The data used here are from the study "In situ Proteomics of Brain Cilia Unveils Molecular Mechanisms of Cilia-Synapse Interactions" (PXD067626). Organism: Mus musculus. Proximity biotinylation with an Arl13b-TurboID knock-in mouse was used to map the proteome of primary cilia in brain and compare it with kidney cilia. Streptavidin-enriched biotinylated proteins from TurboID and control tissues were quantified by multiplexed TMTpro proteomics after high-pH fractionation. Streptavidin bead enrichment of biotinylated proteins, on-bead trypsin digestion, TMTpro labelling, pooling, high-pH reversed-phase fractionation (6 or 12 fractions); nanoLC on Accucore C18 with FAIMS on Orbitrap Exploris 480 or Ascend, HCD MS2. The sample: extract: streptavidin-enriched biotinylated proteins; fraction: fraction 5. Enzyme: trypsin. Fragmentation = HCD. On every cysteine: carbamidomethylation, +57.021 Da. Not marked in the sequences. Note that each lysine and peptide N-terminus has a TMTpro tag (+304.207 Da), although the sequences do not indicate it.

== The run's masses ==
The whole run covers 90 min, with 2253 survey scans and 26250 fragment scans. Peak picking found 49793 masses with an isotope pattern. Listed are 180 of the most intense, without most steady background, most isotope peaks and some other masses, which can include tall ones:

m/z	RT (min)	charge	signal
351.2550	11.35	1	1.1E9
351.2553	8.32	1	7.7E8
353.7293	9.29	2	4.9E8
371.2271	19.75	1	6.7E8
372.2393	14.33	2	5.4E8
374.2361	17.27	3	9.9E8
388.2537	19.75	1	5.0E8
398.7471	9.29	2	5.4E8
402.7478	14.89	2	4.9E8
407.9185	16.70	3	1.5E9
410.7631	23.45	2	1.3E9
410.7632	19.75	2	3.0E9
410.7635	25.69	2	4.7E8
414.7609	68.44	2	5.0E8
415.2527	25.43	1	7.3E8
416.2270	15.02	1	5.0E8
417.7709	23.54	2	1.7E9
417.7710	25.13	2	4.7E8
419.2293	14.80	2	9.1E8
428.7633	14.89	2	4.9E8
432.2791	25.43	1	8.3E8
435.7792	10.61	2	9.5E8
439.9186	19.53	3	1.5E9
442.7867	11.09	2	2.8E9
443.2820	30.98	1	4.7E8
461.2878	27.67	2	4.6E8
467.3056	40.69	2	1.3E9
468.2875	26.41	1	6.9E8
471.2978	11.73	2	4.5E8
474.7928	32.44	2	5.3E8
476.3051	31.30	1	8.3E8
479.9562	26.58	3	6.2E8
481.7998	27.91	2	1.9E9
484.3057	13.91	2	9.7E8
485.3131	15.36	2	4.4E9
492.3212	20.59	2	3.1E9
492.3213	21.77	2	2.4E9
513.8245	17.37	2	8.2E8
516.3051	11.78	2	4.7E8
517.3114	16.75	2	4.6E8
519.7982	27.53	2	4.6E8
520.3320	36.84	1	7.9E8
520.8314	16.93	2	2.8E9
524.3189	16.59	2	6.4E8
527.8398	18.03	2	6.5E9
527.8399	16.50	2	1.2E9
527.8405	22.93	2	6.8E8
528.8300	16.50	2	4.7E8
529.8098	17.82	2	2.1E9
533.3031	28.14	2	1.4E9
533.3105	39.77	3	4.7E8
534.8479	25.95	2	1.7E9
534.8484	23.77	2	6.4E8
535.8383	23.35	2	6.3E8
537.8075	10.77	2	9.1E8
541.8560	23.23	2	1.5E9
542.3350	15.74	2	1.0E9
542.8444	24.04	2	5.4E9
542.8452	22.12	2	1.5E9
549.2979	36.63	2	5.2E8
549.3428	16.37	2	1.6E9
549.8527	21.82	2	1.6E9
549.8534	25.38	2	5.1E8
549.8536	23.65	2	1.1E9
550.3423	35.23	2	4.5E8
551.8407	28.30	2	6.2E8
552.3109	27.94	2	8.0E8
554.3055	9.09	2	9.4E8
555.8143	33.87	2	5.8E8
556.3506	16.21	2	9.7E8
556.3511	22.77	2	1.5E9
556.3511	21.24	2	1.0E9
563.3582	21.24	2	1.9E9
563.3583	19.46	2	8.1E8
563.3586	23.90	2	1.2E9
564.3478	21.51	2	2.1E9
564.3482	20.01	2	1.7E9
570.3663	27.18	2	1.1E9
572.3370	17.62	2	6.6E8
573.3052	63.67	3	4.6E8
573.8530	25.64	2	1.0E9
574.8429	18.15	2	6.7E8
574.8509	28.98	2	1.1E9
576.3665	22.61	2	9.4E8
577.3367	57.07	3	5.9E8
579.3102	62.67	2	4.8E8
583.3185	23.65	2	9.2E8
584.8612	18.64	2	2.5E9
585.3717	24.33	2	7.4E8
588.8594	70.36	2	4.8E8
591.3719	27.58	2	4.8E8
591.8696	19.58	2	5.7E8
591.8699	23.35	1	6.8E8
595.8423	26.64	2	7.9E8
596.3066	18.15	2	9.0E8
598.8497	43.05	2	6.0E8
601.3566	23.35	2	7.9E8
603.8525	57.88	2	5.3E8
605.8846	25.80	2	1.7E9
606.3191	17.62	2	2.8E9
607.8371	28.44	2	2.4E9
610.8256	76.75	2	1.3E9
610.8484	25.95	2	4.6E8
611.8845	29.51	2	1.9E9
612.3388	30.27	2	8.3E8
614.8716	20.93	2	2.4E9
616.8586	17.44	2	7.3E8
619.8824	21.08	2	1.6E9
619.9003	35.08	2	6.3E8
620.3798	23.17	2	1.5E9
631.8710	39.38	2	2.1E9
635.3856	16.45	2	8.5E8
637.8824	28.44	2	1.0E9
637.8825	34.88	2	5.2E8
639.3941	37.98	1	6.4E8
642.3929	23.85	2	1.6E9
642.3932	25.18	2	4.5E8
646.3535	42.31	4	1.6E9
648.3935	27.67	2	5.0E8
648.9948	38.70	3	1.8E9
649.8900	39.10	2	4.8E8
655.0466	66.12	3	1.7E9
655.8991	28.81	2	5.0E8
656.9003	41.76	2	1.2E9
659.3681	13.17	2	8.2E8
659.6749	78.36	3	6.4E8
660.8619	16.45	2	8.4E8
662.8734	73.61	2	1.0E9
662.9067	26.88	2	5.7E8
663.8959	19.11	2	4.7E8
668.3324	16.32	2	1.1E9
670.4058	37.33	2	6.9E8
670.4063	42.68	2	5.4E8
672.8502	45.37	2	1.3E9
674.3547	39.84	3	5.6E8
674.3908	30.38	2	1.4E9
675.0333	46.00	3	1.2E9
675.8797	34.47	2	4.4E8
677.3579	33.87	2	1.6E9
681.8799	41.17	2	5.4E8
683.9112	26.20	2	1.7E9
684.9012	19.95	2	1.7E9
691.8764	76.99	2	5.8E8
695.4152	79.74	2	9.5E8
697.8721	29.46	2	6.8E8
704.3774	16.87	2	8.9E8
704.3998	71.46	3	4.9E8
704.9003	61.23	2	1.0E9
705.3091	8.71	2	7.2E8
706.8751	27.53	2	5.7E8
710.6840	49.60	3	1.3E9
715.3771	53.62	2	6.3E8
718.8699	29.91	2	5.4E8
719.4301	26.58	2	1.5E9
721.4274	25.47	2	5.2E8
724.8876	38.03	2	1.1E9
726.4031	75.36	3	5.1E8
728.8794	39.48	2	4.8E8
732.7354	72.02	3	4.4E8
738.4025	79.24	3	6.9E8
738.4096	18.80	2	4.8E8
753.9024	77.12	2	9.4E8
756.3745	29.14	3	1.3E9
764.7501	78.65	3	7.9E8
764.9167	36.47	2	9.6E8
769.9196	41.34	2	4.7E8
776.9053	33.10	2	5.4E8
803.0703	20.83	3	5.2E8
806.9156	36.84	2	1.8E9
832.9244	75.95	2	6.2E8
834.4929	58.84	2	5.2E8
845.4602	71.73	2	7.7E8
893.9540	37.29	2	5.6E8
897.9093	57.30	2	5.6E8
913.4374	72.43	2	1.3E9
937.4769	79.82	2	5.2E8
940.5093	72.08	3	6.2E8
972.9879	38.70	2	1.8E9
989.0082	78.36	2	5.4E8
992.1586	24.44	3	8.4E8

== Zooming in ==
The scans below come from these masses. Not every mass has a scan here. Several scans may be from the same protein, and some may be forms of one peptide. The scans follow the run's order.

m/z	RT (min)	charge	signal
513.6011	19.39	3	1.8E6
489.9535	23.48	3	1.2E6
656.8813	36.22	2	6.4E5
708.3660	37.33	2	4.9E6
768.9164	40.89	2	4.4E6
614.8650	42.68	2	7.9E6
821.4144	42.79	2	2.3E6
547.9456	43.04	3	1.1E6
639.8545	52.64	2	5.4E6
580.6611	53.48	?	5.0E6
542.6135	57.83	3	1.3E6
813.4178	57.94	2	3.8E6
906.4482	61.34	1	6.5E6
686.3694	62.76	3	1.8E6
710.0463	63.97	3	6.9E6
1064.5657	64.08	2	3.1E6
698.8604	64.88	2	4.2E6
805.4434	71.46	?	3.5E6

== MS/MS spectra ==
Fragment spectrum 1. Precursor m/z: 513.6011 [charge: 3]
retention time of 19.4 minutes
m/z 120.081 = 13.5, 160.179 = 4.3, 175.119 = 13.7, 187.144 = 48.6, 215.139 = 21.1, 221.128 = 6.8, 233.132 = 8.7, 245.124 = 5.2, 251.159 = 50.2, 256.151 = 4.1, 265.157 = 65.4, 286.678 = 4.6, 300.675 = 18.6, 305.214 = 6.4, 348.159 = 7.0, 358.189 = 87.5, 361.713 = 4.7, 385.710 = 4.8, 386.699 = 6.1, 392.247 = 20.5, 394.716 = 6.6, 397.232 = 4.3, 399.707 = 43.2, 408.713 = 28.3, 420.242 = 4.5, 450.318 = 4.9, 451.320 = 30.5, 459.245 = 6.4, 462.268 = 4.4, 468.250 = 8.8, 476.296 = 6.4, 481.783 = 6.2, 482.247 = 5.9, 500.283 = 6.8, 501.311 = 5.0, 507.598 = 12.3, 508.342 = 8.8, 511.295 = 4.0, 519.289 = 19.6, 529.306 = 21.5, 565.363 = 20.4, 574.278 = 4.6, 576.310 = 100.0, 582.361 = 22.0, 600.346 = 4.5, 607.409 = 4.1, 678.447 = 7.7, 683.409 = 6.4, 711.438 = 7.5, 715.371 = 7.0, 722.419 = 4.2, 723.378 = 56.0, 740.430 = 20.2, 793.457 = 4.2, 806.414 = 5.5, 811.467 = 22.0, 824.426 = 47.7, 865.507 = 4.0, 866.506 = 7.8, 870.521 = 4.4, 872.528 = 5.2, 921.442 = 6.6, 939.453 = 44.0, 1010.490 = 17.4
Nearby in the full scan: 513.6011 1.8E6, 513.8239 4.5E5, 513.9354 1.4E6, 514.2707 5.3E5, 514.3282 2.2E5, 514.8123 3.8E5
Explained peaks:
175.119	y1
462.268	y4
519.289	y5
576.310	y6
723.378	y7
824.426	y8
939.453	y9
1010.490	y10
574.278	y11²⁺
392.247	b1
529.306	b2
265.157	b2²⁺
600.346	b3
300.675	b3²⁺
715.371	b4
358.189	b4²⁺
408.713	b5²⁺
482.247	b6²⁺
245.124	y2-NH3
806.414	y8-H2O
921.442	y9-H2O
511.295	b2-H2O
256.151	b2-H2O²⁺
399.707	b5-H2O²⁺
501.311	a2
507.598	prec-H2O³⁺
120.081	imm. F
305.214	cleaved tag
ID: SHADTFGGSISR
Assignment confidence: 99%
From: Traf2 and NCK-interacting protein kinase (Tnik, P83510)

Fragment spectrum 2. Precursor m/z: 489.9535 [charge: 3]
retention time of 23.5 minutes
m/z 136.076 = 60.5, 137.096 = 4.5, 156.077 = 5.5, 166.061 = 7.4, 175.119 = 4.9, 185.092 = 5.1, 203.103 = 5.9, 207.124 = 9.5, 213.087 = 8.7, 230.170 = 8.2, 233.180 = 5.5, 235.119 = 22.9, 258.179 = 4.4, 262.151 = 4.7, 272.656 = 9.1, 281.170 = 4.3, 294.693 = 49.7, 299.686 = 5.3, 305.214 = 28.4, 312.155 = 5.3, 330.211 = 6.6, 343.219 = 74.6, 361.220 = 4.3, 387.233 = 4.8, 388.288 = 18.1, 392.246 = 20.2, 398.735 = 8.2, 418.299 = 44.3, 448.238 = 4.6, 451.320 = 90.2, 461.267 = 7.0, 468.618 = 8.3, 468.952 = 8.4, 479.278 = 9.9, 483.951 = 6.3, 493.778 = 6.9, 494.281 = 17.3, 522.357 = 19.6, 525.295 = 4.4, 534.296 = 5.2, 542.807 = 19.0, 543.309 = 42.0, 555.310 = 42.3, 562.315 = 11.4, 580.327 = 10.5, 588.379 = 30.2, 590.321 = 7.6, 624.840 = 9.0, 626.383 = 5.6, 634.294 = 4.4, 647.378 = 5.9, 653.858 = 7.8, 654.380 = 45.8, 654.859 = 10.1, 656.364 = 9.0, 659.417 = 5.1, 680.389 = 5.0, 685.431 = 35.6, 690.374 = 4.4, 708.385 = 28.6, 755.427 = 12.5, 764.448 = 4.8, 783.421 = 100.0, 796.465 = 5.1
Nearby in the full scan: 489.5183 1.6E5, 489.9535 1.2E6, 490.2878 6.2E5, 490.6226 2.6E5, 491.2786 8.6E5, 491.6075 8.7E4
Explained peaks:
451.320	y1
588.379	y2
294.693	y2²⁺
685.431	y3
343.219	y3²⁺
392.246	b1
555.310	b2
654.380	b3
783.421	b4
796.465	y4-H2O
398.735	y4-H2O²⁺
626.383	a3
755.427	a4
483.951	prec-H2O³⁺
207.124	PH-CO internal
235.119	PH internal
136.076	imm. Y
305.214	cleaved tag
ID: SYVEPHK
Assignment confidence: 98%
From: Maspardin (Spg21, Q9CQC8)

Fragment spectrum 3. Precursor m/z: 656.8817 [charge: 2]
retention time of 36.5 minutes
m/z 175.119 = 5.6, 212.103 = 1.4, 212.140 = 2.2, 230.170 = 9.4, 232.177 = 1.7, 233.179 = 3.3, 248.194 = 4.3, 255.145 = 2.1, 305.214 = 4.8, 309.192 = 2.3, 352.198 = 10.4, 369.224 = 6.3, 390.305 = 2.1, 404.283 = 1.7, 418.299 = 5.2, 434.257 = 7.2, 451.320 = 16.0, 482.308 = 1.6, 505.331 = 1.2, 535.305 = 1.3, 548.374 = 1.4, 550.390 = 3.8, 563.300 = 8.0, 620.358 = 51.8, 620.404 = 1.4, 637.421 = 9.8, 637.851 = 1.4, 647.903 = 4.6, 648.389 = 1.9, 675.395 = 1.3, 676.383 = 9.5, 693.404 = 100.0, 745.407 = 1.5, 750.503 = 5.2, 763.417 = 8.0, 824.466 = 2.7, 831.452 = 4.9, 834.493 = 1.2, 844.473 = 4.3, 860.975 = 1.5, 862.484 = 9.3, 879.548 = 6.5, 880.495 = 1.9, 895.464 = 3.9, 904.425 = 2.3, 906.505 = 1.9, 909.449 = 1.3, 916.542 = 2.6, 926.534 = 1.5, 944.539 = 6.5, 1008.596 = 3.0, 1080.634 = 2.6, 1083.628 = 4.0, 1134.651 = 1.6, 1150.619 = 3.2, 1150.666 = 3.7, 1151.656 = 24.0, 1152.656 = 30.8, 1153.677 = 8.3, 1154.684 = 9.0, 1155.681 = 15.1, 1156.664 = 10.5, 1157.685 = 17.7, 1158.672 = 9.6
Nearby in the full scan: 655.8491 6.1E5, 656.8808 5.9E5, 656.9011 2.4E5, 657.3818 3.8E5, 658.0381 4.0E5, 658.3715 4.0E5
Explained peaks:
175.119	y1
369.224	y3
482.308	y4
693.404	y6
895.464	y8
418.299	b1
505.331	b2
620.358	b3
831.452	b5
944.539	b6
255.145	y2-NH3
352.198	y3-NH3
676.383	y6-NH3
926.534	b6-H2O
390.305	a1
916.542	a6
212.103	PN internal
305.214	cleaved tag
ID: ISDPNLPPR
Assignment confidence: 99%
From: Traf2 and NCK-interacting protein kinase (Tnik, P83510)

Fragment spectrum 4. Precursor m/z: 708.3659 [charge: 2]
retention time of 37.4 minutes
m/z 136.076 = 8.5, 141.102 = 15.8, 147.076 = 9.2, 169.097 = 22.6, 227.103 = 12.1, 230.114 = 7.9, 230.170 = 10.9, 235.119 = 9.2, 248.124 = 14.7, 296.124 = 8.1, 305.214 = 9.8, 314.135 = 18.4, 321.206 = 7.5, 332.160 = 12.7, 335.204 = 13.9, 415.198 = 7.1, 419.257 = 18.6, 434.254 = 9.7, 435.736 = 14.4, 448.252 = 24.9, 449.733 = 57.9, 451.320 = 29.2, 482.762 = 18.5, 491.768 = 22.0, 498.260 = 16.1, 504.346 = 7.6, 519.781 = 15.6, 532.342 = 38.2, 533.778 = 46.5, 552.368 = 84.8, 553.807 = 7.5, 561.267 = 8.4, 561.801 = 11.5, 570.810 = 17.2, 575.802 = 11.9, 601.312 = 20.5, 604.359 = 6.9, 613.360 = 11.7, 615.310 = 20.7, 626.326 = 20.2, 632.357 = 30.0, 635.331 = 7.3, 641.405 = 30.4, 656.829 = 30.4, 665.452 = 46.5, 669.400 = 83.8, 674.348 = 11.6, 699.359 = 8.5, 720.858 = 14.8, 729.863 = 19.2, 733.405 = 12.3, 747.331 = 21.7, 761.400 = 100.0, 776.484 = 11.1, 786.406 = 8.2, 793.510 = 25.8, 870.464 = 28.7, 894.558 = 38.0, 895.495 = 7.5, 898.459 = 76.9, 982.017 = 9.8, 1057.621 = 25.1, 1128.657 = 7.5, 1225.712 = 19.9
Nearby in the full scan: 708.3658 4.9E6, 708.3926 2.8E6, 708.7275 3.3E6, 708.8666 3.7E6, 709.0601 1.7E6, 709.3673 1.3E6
Explained peaks:
147.076	y1
248.124	y2
747.331	y6
419.257	b1
532.342	b2
669.400	b3
895.495	b5
448.252	b5²⁺
491.768	b6²⁺
635.331	b8²⁺
230.114	y2-H2O
482.762	b6-H2O²⁺
575.802	b7-H2O²⁺
626.326	b8-H2O²⁺
504.346	a2
641.405	a3
699.359	prec-H2O²⁺
296.124	PES-H2O internal
314.135	PES internal
305.214	cleaved tag
ID: NLHPESWTQ
Assignment confidence: 99%
From: Probable leucine--tRNA ligase, mitochondrial (Lars2, Q8VDC0)

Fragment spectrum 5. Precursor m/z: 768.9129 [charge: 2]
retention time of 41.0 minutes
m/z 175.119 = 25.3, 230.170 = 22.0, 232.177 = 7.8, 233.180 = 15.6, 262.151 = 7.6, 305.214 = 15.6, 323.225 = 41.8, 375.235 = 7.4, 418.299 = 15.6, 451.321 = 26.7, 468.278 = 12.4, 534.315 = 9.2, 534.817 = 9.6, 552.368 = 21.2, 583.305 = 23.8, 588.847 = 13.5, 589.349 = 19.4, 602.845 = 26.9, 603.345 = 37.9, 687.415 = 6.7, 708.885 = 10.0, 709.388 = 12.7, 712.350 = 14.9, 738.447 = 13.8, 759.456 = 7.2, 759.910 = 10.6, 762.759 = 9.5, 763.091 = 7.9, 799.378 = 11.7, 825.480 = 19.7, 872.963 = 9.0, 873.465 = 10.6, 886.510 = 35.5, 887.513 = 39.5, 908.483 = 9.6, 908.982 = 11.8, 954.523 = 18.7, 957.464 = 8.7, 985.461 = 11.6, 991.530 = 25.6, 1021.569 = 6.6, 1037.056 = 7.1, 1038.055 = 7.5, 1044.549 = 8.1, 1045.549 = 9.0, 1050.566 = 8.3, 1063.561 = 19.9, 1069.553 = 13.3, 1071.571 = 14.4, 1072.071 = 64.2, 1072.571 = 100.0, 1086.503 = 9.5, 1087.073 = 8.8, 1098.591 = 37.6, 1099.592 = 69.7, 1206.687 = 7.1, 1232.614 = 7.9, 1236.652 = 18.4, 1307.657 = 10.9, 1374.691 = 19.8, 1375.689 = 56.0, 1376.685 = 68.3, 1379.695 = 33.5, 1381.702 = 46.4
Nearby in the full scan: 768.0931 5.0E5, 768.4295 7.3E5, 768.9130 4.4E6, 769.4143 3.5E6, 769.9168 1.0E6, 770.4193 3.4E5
Explained peaks:
451.321	y1
552.368	y2
738.447	y3
825.480	y4
954.523	y5
1069.553	y6
468.278	b1
583.305	b2
712.350	b3
799.378	b4
985.461	b5
1086.503	b6
957.464	a5
759.910	prec-H2O²⁺
305.214	cleaved tag
ID: YDESWTK
Assignment confidence: 99%
From: Leucine-rich repeat LGI family member 2 (Lgi2, Q8K4Z0)

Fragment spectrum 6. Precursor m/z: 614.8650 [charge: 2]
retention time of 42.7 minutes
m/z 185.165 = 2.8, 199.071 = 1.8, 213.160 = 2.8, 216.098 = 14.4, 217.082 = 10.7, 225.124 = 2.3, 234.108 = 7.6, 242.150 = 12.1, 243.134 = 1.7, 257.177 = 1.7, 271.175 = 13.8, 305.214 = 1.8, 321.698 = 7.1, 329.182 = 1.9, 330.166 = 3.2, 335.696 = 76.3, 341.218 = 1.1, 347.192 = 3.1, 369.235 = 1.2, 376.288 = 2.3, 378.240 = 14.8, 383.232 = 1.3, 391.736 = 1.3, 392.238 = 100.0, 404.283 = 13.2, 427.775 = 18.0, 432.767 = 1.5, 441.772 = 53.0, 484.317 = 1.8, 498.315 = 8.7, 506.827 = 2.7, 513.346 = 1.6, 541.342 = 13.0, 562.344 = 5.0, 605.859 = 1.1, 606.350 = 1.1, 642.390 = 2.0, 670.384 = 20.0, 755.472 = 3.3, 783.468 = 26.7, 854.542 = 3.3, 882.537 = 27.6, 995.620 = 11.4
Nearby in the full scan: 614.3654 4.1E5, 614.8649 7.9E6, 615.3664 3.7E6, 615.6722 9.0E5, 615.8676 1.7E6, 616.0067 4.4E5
Explained peaks:
234.108	y2
347.192	y3
404.283	b1
541.342	b2
670.384	b3
783.468	b4
392.238	b4²⁺
882.537	b5
441.772	b5²⁺
995.620	b6
498.315	b6²⁺
562.344	b7²⁺
216.098	y2-H2O
217.082	y2-NH3
329.182	y3-H2O
330.166	y3-NH3
383.232	b4-H2O²⁺
432.767	b5-H2O²⁺
376.288	a1
513.346	a2
642.390	a3
755.472	a4
854.542	a5
605.859	prec-H2O²⁺
606.350	prec-NH3²⁺
185.165	LV-CO internal
213.160	LV internal
225.124	EL-H2O internal
242.150	LQ internal
243.134	EL internal
341.218	VLQ internal
305.214	cleaved tag
ID: VHELVLQS
Assignment confidence: 99%
From: Probable leucine--tRNA ligase, mitochondrial (Lars2, Q8VDC0)

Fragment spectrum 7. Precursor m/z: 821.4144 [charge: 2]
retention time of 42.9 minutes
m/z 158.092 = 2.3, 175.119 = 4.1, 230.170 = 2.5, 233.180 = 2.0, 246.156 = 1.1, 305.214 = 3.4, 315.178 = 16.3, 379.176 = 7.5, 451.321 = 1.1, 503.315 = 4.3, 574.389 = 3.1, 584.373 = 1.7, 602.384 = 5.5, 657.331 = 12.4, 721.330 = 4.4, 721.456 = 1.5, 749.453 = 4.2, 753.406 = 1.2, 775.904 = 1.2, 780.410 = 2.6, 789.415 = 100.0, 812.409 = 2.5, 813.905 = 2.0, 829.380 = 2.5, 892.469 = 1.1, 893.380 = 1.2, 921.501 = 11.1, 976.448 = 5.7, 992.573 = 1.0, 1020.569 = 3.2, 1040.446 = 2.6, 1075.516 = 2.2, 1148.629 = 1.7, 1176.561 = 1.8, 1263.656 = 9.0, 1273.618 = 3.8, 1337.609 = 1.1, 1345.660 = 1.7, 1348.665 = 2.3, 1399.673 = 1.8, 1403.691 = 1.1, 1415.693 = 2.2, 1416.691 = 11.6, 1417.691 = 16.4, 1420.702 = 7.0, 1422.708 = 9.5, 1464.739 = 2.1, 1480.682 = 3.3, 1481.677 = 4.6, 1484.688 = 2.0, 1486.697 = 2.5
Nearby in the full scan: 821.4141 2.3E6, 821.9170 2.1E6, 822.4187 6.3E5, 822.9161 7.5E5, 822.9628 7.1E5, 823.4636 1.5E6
Explained peaks:
175.119	y1
379.176	y3
721.330	y6
893.380	y8
1040.446	y9
503.315	b2
602.384	b3
749.453	b4
921.501	b6
1020.569	b7
1148.629	b8
1263.656	b9
158.092	y1-NH3
315.178	y3-CH4SO
657.331	y6-CH4SO
829.380	y8-CH4SO
976.448	y9-CH4SO
1075.516	y10-CH4SO
1176.561	y11-CH4SO
584.373	b3-H2O
574.389	a3
721.456	a4
992.573	a7
789.415	prec-CH4SO²⁺
812.409	prec-H2O²⁺
305.214	cleaved tag
ID: PTVFGDVQDGM(+15.99)R
Assignment confidence: 99%
From: Aldehyde dehydrogenase X, mitochondrial (Aldh1b1, Q9CZS1)

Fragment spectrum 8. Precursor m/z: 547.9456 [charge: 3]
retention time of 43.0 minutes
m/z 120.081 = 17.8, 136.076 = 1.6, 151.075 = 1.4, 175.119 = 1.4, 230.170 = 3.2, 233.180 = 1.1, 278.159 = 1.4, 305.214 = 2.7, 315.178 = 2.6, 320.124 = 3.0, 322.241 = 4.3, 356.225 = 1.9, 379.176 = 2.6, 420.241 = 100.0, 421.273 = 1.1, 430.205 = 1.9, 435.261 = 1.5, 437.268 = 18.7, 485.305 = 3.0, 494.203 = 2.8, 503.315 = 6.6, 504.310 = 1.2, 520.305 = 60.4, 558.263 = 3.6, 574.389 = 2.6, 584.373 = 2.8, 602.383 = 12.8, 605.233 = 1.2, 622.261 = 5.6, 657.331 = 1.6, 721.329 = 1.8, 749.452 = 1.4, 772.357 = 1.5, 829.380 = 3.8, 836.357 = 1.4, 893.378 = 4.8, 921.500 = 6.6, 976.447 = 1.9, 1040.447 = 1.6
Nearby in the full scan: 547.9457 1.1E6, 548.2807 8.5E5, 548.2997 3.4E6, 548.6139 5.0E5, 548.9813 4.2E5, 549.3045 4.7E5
Same neutral mass as scan 7, at another charge and at about the same time. Recurring here: scan 7's b3, b4, b6, y1, y3, y6, y8 and y9.
Explained peaks:
175.119	y1
379.176	y3
494.203	y4
622.261	y5
721.329	y6
836.357	y7
893.378	y8
1040.447	y9
503.315	b2
602.383	b3
749.452	b4
921.500	b6
315.178	y3-CH4SO
430.205	y4-CH4SO
558.263	y5-CH4SO
605.233	y5-NH3
657.331	y6-CH4SO
772.357	y7-CH4SO
829.380	y8-CH4SO
976.447	y9-CH4SO
485.305	b2-H2O
584.373	b3-H2O
574.389	a3
320.124	FGD internal
120.081	imm. F
305.214	cleaved tag
ID: PTVFGDVQDGM(+15.99)R
Assignment confidence: 99%
From: Aldehyde dehydrogenase X, mitochondrial (Aldh1b1, Q9CZS1)

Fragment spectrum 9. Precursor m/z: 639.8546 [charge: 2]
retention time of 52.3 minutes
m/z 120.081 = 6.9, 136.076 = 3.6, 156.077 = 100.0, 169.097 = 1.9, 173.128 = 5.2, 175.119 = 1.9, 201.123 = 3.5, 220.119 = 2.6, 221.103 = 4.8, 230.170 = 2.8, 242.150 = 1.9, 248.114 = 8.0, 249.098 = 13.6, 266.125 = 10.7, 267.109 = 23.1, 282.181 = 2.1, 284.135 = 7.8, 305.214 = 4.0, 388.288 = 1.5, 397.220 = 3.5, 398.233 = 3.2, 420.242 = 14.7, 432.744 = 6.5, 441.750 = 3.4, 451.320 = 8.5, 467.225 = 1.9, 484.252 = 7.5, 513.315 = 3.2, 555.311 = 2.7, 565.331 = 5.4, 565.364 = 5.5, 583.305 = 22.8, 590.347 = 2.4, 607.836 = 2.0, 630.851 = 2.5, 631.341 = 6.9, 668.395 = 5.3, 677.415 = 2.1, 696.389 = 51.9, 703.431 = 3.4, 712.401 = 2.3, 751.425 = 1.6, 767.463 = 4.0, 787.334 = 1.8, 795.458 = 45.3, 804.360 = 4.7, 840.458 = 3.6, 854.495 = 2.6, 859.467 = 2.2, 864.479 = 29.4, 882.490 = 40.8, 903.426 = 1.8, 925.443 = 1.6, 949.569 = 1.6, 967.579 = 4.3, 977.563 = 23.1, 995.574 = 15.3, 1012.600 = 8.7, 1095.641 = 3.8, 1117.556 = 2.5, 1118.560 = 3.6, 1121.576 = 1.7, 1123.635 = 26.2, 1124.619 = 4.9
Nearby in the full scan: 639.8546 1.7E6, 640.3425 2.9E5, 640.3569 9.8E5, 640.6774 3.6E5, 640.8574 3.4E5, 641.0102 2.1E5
Explained peaks:
156.077	y1
284.135	y2
397.220	y3
484.252	y4
859.467	y7
420.242	b1
583.305	b2
696.389	b3
795.458	b4
882.490	b5
995.574	b6
1123.635	b7
266.125	y2-H2O
267.109	y2-NH3
467.225	y4-NH3
864.479	b5-H2O
977.563	b6-H2O
555.311	a2
668.395	a3
767.463	a4
854.495	a5
967.579	a6
1095.641	a7
630.851	prec-H2O²⁺
631.341	prec-NH3²⁺
173.128	SL-CO internal
201.123	SL internal
242.150	LQ internal
136.076	imm. Y
305.214	cleaved tag
ID: DYLVSLQH
Assignment confidence: 99%
From: Traf2 and NCK-interacting protein kinase (Tnik, P83510)

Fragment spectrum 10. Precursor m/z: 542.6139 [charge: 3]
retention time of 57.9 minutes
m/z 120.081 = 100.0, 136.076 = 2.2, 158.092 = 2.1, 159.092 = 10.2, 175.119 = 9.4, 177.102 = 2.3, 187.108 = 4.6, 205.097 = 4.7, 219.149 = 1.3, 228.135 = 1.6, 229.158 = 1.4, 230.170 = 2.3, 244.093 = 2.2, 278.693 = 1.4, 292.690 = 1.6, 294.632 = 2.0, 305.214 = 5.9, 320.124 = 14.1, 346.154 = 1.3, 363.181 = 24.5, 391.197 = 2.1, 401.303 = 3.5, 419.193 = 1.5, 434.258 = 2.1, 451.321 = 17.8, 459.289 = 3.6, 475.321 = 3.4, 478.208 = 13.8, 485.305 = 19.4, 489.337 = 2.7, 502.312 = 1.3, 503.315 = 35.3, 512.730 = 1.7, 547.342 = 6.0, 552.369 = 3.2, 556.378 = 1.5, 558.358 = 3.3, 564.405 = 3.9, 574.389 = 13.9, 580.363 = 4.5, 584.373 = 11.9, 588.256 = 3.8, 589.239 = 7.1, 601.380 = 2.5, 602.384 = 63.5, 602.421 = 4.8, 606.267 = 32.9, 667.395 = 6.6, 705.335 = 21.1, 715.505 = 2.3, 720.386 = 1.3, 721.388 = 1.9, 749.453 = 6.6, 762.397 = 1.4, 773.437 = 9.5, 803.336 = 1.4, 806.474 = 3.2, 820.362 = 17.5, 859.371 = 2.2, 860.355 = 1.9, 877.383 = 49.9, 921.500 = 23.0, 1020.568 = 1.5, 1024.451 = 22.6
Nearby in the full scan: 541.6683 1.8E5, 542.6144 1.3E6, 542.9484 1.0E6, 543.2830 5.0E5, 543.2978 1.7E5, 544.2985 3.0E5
Compared with scan 7, the neutral mass is about 15.99 Da lighter. The peaks in common include scan 7's b2, b3, b4, b6, b7 and y1. Shifted by that mass: scan 7's y3 to 363.181, y6 to 705.335, y8 to 877.383, y9 to 1024.451.
Explained peaks:
175.119	y1
363.181	y3
478.208	y4
606.267	y5
705.335	y6
820.362	y7
877.383	y8
1024.451	y9
512.730	y9²⁺
503.315	b2
602.384	b3
749.453	b4
806.474	b5
921.500	b6
1020.568	b7
158.092	y1-NH3
346.154	y3-NH3
588.256	y5-H2O
589.239	y5-NH3
294.632	y5-H2O²⁺
803.336	y7-NH3
859.371	y8-H2O
860.355	y8-NH3
485.305	b2-H2O
584.373	b3-H2O
475.321	a2
574.389	a3
177.102	FG-CO internal
205.097	FG internal
228.135	VQ internal
244.093	QD internal
320.124	FGD internal
419.193	VFGD internal
120.081	imm. F
305.214	cleaved tag
ID: PTVFGDVQDGMR
Assignment confidence: 99%
From: Aldehyde dehydrogenase X, mitochondrial (Aldh1b1, Q9CZS1)

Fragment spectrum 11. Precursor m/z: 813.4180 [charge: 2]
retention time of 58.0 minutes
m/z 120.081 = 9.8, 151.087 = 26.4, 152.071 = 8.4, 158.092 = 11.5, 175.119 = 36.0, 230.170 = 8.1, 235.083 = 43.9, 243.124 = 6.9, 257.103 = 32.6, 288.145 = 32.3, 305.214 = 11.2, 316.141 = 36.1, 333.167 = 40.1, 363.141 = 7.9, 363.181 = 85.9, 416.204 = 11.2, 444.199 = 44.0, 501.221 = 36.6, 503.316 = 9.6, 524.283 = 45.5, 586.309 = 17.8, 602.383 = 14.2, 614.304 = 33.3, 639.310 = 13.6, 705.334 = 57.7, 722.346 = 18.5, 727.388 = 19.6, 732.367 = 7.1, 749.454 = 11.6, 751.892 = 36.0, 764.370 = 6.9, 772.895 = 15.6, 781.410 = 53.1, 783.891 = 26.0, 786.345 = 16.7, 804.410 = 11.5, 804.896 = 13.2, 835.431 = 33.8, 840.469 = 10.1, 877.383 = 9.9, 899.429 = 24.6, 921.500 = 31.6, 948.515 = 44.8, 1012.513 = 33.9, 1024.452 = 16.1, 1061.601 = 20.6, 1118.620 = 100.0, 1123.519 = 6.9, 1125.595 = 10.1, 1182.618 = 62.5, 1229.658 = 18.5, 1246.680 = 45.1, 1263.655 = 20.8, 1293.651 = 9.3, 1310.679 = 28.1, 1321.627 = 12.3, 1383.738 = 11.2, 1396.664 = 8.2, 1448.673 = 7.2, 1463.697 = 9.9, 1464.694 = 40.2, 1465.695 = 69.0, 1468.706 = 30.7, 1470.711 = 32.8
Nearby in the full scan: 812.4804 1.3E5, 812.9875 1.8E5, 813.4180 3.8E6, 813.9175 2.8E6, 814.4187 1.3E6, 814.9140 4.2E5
Same neutral mass as scan 10, in a different charge state and at about the same time. The peaks in common include scan 10's b3, b4, b6, y1, y3, y6, y8 and y9.
Explained peaks:
175.119	y1
363.181	y3
705.334	y6
877.383	y8
1024.452	y9
1123.519	y10
503.316	b2
602.383	b3
749.454	b4
921.500	b6
1263.655	b9
158.092	y1-NH3
804.410	prec-H2O²⁺
804.896	prec-NH3²⁺
120.081	imm. F
305.214	cleaved tag
ID: PTVFGDVQDGMR
Assignment confidence: 99%
From: Aldehyde dehydrogenase X, mitochondrial (Aldh1b1, Q9CZS1)

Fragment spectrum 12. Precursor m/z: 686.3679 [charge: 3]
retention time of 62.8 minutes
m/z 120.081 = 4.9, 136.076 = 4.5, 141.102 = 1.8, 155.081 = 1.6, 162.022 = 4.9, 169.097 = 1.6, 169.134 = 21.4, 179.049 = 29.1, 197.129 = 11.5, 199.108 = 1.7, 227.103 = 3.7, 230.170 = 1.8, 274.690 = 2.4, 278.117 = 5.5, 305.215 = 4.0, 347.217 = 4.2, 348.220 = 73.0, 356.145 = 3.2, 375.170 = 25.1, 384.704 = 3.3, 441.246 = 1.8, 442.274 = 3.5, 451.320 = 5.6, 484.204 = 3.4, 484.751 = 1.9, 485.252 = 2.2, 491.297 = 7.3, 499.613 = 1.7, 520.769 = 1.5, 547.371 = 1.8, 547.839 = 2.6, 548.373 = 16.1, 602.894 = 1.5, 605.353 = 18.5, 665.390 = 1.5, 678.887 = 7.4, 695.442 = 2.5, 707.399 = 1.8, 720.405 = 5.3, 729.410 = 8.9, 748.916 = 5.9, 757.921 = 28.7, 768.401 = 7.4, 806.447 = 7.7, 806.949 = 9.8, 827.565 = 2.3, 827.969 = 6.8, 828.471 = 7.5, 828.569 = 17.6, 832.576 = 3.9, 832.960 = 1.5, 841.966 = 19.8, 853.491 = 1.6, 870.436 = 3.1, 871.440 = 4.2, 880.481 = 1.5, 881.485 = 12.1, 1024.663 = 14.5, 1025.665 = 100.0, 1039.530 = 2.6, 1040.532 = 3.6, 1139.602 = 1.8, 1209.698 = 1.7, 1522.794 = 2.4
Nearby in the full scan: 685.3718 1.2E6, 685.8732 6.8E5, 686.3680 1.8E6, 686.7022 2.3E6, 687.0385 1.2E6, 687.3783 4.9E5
Explained peaks:
179.049	y1
278.117	y2
375.170	y3
491.297	b3²⁺
547.839	b4²⁺
1209.698	b5
605.353	b5²⁺
678.887	b6²⁺
729.410	b7²⁺
757.921	b8²⁺
806.447	b9²⁺
841.966	b10²⁺
720.405	b7-H2O²⁺
748.916	b8-H2O²⁺
832.960	b10-H2O²⁺
881.485	b11-H2O²⁺
120.081	imm. F
305.215	cleaved tag
806.949	b9²⁺ 13C
ID: KEDIDFTGPAPVC
Assignment confidence: 99%
From: Probable leucine--tRNA ligase, mitochondrial (Lars2, Q8VDC0)

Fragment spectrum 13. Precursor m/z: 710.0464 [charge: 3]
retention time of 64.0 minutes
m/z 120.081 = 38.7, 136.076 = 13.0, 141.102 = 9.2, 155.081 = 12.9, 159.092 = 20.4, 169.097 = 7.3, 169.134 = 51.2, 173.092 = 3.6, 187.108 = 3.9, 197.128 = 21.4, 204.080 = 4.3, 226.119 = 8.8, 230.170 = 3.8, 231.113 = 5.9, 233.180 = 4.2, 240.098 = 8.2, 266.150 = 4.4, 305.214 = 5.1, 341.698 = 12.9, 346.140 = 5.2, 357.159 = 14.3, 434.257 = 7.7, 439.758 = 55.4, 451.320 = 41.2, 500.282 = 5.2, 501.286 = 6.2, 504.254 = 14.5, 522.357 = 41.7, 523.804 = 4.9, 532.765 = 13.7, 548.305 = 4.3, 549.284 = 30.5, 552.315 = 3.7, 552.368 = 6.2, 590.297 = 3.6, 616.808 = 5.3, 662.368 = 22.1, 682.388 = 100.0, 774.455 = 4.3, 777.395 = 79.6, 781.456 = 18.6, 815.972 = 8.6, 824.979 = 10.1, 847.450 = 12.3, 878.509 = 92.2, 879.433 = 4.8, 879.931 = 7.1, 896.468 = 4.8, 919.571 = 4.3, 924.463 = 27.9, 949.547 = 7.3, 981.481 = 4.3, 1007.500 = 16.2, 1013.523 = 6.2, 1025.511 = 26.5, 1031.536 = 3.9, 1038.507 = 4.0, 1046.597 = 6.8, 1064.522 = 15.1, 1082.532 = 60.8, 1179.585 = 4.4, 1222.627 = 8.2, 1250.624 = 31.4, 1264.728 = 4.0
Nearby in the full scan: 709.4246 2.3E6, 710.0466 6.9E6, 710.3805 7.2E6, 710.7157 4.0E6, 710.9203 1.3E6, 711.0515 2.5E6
Explained peaks:
451.320	y1
522.357	y2
682.388	y3
341.698	y3²⁺
781.456	y4
878.509	y5
439.758	y5²⁺
949.547	y6
1046.597	y7
523.804	y7²⁺
552.315	y8²⁺
434.257	b1
549.284	b2
662.368	b3
777.395	b4
924.463	b5
1025.511	b6
1082.532	b7
1179.585	b8
1250.624	b9
1007.500	b6-H2O
1064.522	b7-H2O
896.468	a5
1222.627	a9
141.102	PA-CO internal
155.081	GP internal
169.097	PA internal
169.134	PV-CO internal
197.128	PV internal
226.119	GPA internal
266.150	PAP internal
357.159	PVC internal
120.081	imm. F
305.214	cleaved tag
ID: EDIDFTGPAPVCAK
Assignment confidence: 99%
From: Probable leucine--tRNA ligase, mitochondrial (Lars2, Q8VDC0)

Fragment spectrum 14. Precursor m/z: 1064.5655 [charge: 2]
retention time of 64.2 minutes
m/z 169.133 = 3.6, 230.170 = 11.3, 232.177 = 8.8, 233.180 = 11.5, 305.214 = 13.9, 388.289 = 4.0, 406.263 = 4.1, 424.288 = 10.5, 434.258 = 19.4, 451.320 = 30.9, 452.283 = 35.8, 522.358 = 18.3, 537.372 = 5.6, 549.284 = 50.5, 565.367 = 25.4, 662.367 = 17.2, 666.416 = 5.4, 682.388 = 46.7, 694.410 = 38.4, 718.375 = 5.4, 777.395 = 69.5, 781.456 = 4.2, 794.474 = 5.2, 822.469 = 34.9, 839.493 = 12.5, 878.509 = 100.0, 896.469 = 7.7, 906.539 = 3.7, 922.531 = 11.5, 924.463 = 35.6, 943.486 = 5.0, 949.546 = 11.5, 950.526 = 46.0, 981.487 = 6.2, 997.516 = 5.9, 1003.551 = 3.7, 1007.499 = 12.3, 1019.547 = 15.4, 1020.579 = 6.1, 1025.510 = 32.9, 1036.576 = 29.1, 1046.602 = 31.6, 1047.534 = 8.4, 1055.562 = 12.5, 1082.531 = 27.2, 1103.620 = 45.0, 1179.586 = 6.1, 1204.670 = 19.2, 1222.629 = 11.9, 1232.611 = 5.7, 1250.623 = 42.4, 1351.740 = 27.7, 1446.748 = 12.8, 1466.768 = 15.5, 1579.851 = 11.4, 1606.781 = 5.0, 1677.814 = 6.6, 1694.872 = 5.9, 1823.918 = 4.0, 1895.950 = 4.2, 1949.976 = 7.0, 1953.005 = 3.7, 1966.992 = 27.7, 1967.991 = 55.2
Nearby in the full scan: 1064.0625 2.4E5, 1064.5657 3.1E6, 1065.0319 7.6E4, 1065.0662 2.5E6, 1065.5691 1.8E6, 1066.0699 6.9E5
The same neutral mass as scan 13, in a different charge state and at about the same time. Recurring here: that scan's b9, y1, y2, y3, y4, y5, y6 and y7.
Explained peaks:
451.320	y1
522.358	y2
682.388	y3
781.456	y4
878.509	y5
949.546	y6
1046.602	y7
1103.620	y8
1204.670	y9
1351.740	y10
1466.768	y11
1579.851	y12
1694.872	y13
434.258	b1
549.284	b2
662.367	b3
777.395	b4
924.463	b5
1025.510	b6
1082.531	b7
1179.586	b8
1250.623	b9
1446.748	b11
1606.781	b12
1677.814	b13
1007.499	b6-H2O
1232.611	b9-H2O
406.263	a1
896.469	a5
997.516	a6
1222.629	a9
1055.562	prec-H2O²⁺
305.214	cleaved tag
ID: EDIDFTGPAPVCAK
Assignment confidence: 99%
From: Probable leucine--tRNA ligase, mitochondrial (Lars2, Q8VDC0)

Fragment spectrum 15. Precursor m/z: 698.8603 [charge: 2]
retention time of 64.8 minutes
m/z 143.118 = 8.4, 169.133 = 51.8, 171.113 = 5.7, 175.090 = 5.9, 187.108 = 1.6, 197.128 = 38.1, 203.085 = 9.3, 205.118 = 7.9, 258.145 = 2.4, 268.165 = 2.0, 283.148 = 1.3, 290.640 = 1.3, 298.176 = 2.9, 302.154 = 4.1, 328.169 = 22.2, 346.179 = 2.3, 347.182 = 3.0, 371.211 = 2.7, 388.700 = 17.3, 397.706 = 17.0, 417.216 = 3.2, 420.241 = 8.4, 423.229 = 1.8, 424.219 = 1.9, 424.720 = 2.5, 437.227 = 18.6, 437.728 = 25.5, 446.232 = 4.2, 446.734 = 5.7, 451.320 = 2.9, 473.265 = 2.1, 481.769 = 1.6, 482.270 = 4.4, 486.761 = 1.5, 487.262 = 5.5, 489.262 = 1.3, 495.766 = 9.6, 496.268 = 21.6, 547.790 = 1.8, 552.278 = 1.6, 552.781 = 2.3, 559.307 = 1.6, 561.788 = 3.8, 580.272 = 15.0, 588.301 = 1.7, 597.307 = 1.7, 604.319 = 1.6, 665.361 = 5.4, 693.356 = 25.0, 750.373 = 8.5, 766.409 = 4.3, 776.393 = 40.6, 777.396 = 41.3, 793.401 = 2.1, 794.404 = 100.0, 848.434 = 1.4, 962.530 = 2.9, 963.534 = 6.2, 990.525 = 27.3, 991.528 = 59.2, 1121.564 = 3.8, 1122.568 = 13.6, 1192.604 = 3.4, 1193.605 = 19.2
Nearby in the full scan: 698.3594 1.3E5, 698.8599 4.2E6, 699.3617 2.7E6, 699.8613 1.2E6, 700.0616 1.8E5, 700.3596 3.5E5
Explained peaks:
205.118	y2
420.241	b1
580.272	b2
693.356	b3
794.404	b4
990.525	b6
1121.564	b7
1192.604	b8
187.108	y2-H2O
258.145	y3-H2O
776.393	b4-H2O
552.278	a2
665.361	a3
766.409	a4
962.530	a6
298.176	TPV internal
302.154	VMA internal
328.169	PVM internal
ID: DCLTPVMAVS
Assignment confidence: 99%
From: Probable leucine--tRNA ligase, mitochondrial (Lars2, Q8VDC0)

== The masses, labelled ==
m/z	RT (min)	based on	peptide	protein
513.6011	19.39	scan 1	SHADTFGGSISR	Tnik
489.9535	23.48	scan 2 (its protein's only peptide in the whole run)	SYVEPHK	Spg21 (rests on one peptide)
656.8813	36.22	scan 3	ISDPNLPPR	Tnik
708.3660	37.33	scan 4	NLHPESWTQ	Lars2
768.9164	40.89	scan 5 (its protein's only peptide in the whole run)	YDESWTK	Lgi2 (rests on one peptide)
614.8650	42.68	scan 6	VHELVLQS	Lars2
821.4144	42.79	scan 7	PTVFGDVQDGM(+15.99)R	Aldh1b1
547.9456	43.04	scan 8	PTVFGDVQDGM(+15.99)R	Aldh1b1
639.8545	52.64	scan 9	DYLVSLQH	Tnik
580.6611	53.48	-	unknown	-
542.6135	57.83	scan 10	PTVFGDVQDGMR	Aldh1b1
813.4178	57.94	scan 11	PTVFGDVQDGMR	Aldh1b1
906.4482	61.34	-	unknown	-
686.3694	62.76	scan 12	KEDIDFTGPAPVC	Lars2
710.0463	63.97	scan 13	EDIDFTGPAPVCAK	Lars2
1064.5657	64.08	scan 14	EDIDFTGPAPVCAK	Lars2
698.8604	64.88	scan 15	DCLTPVMAVS	Lars2
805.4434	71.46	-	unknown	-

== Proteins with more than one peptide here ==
- Scans 1, 3 and 9: 3 peptides of Traf2 and NCK-interacting protein kinase (Tnik, P83510). These scans cover residues 469-476, 530-538 and 851-862 of its 1323 residues.
- Scans 4, 6, 12, 13, 14 and 15: 5 peptides of Probable leucine--tRNA ligase, mitochondrial (Lars2, Q8VDC0). These scans cover residues 142-150, 339-348, 613-627 and 865-872 of its 902 residues.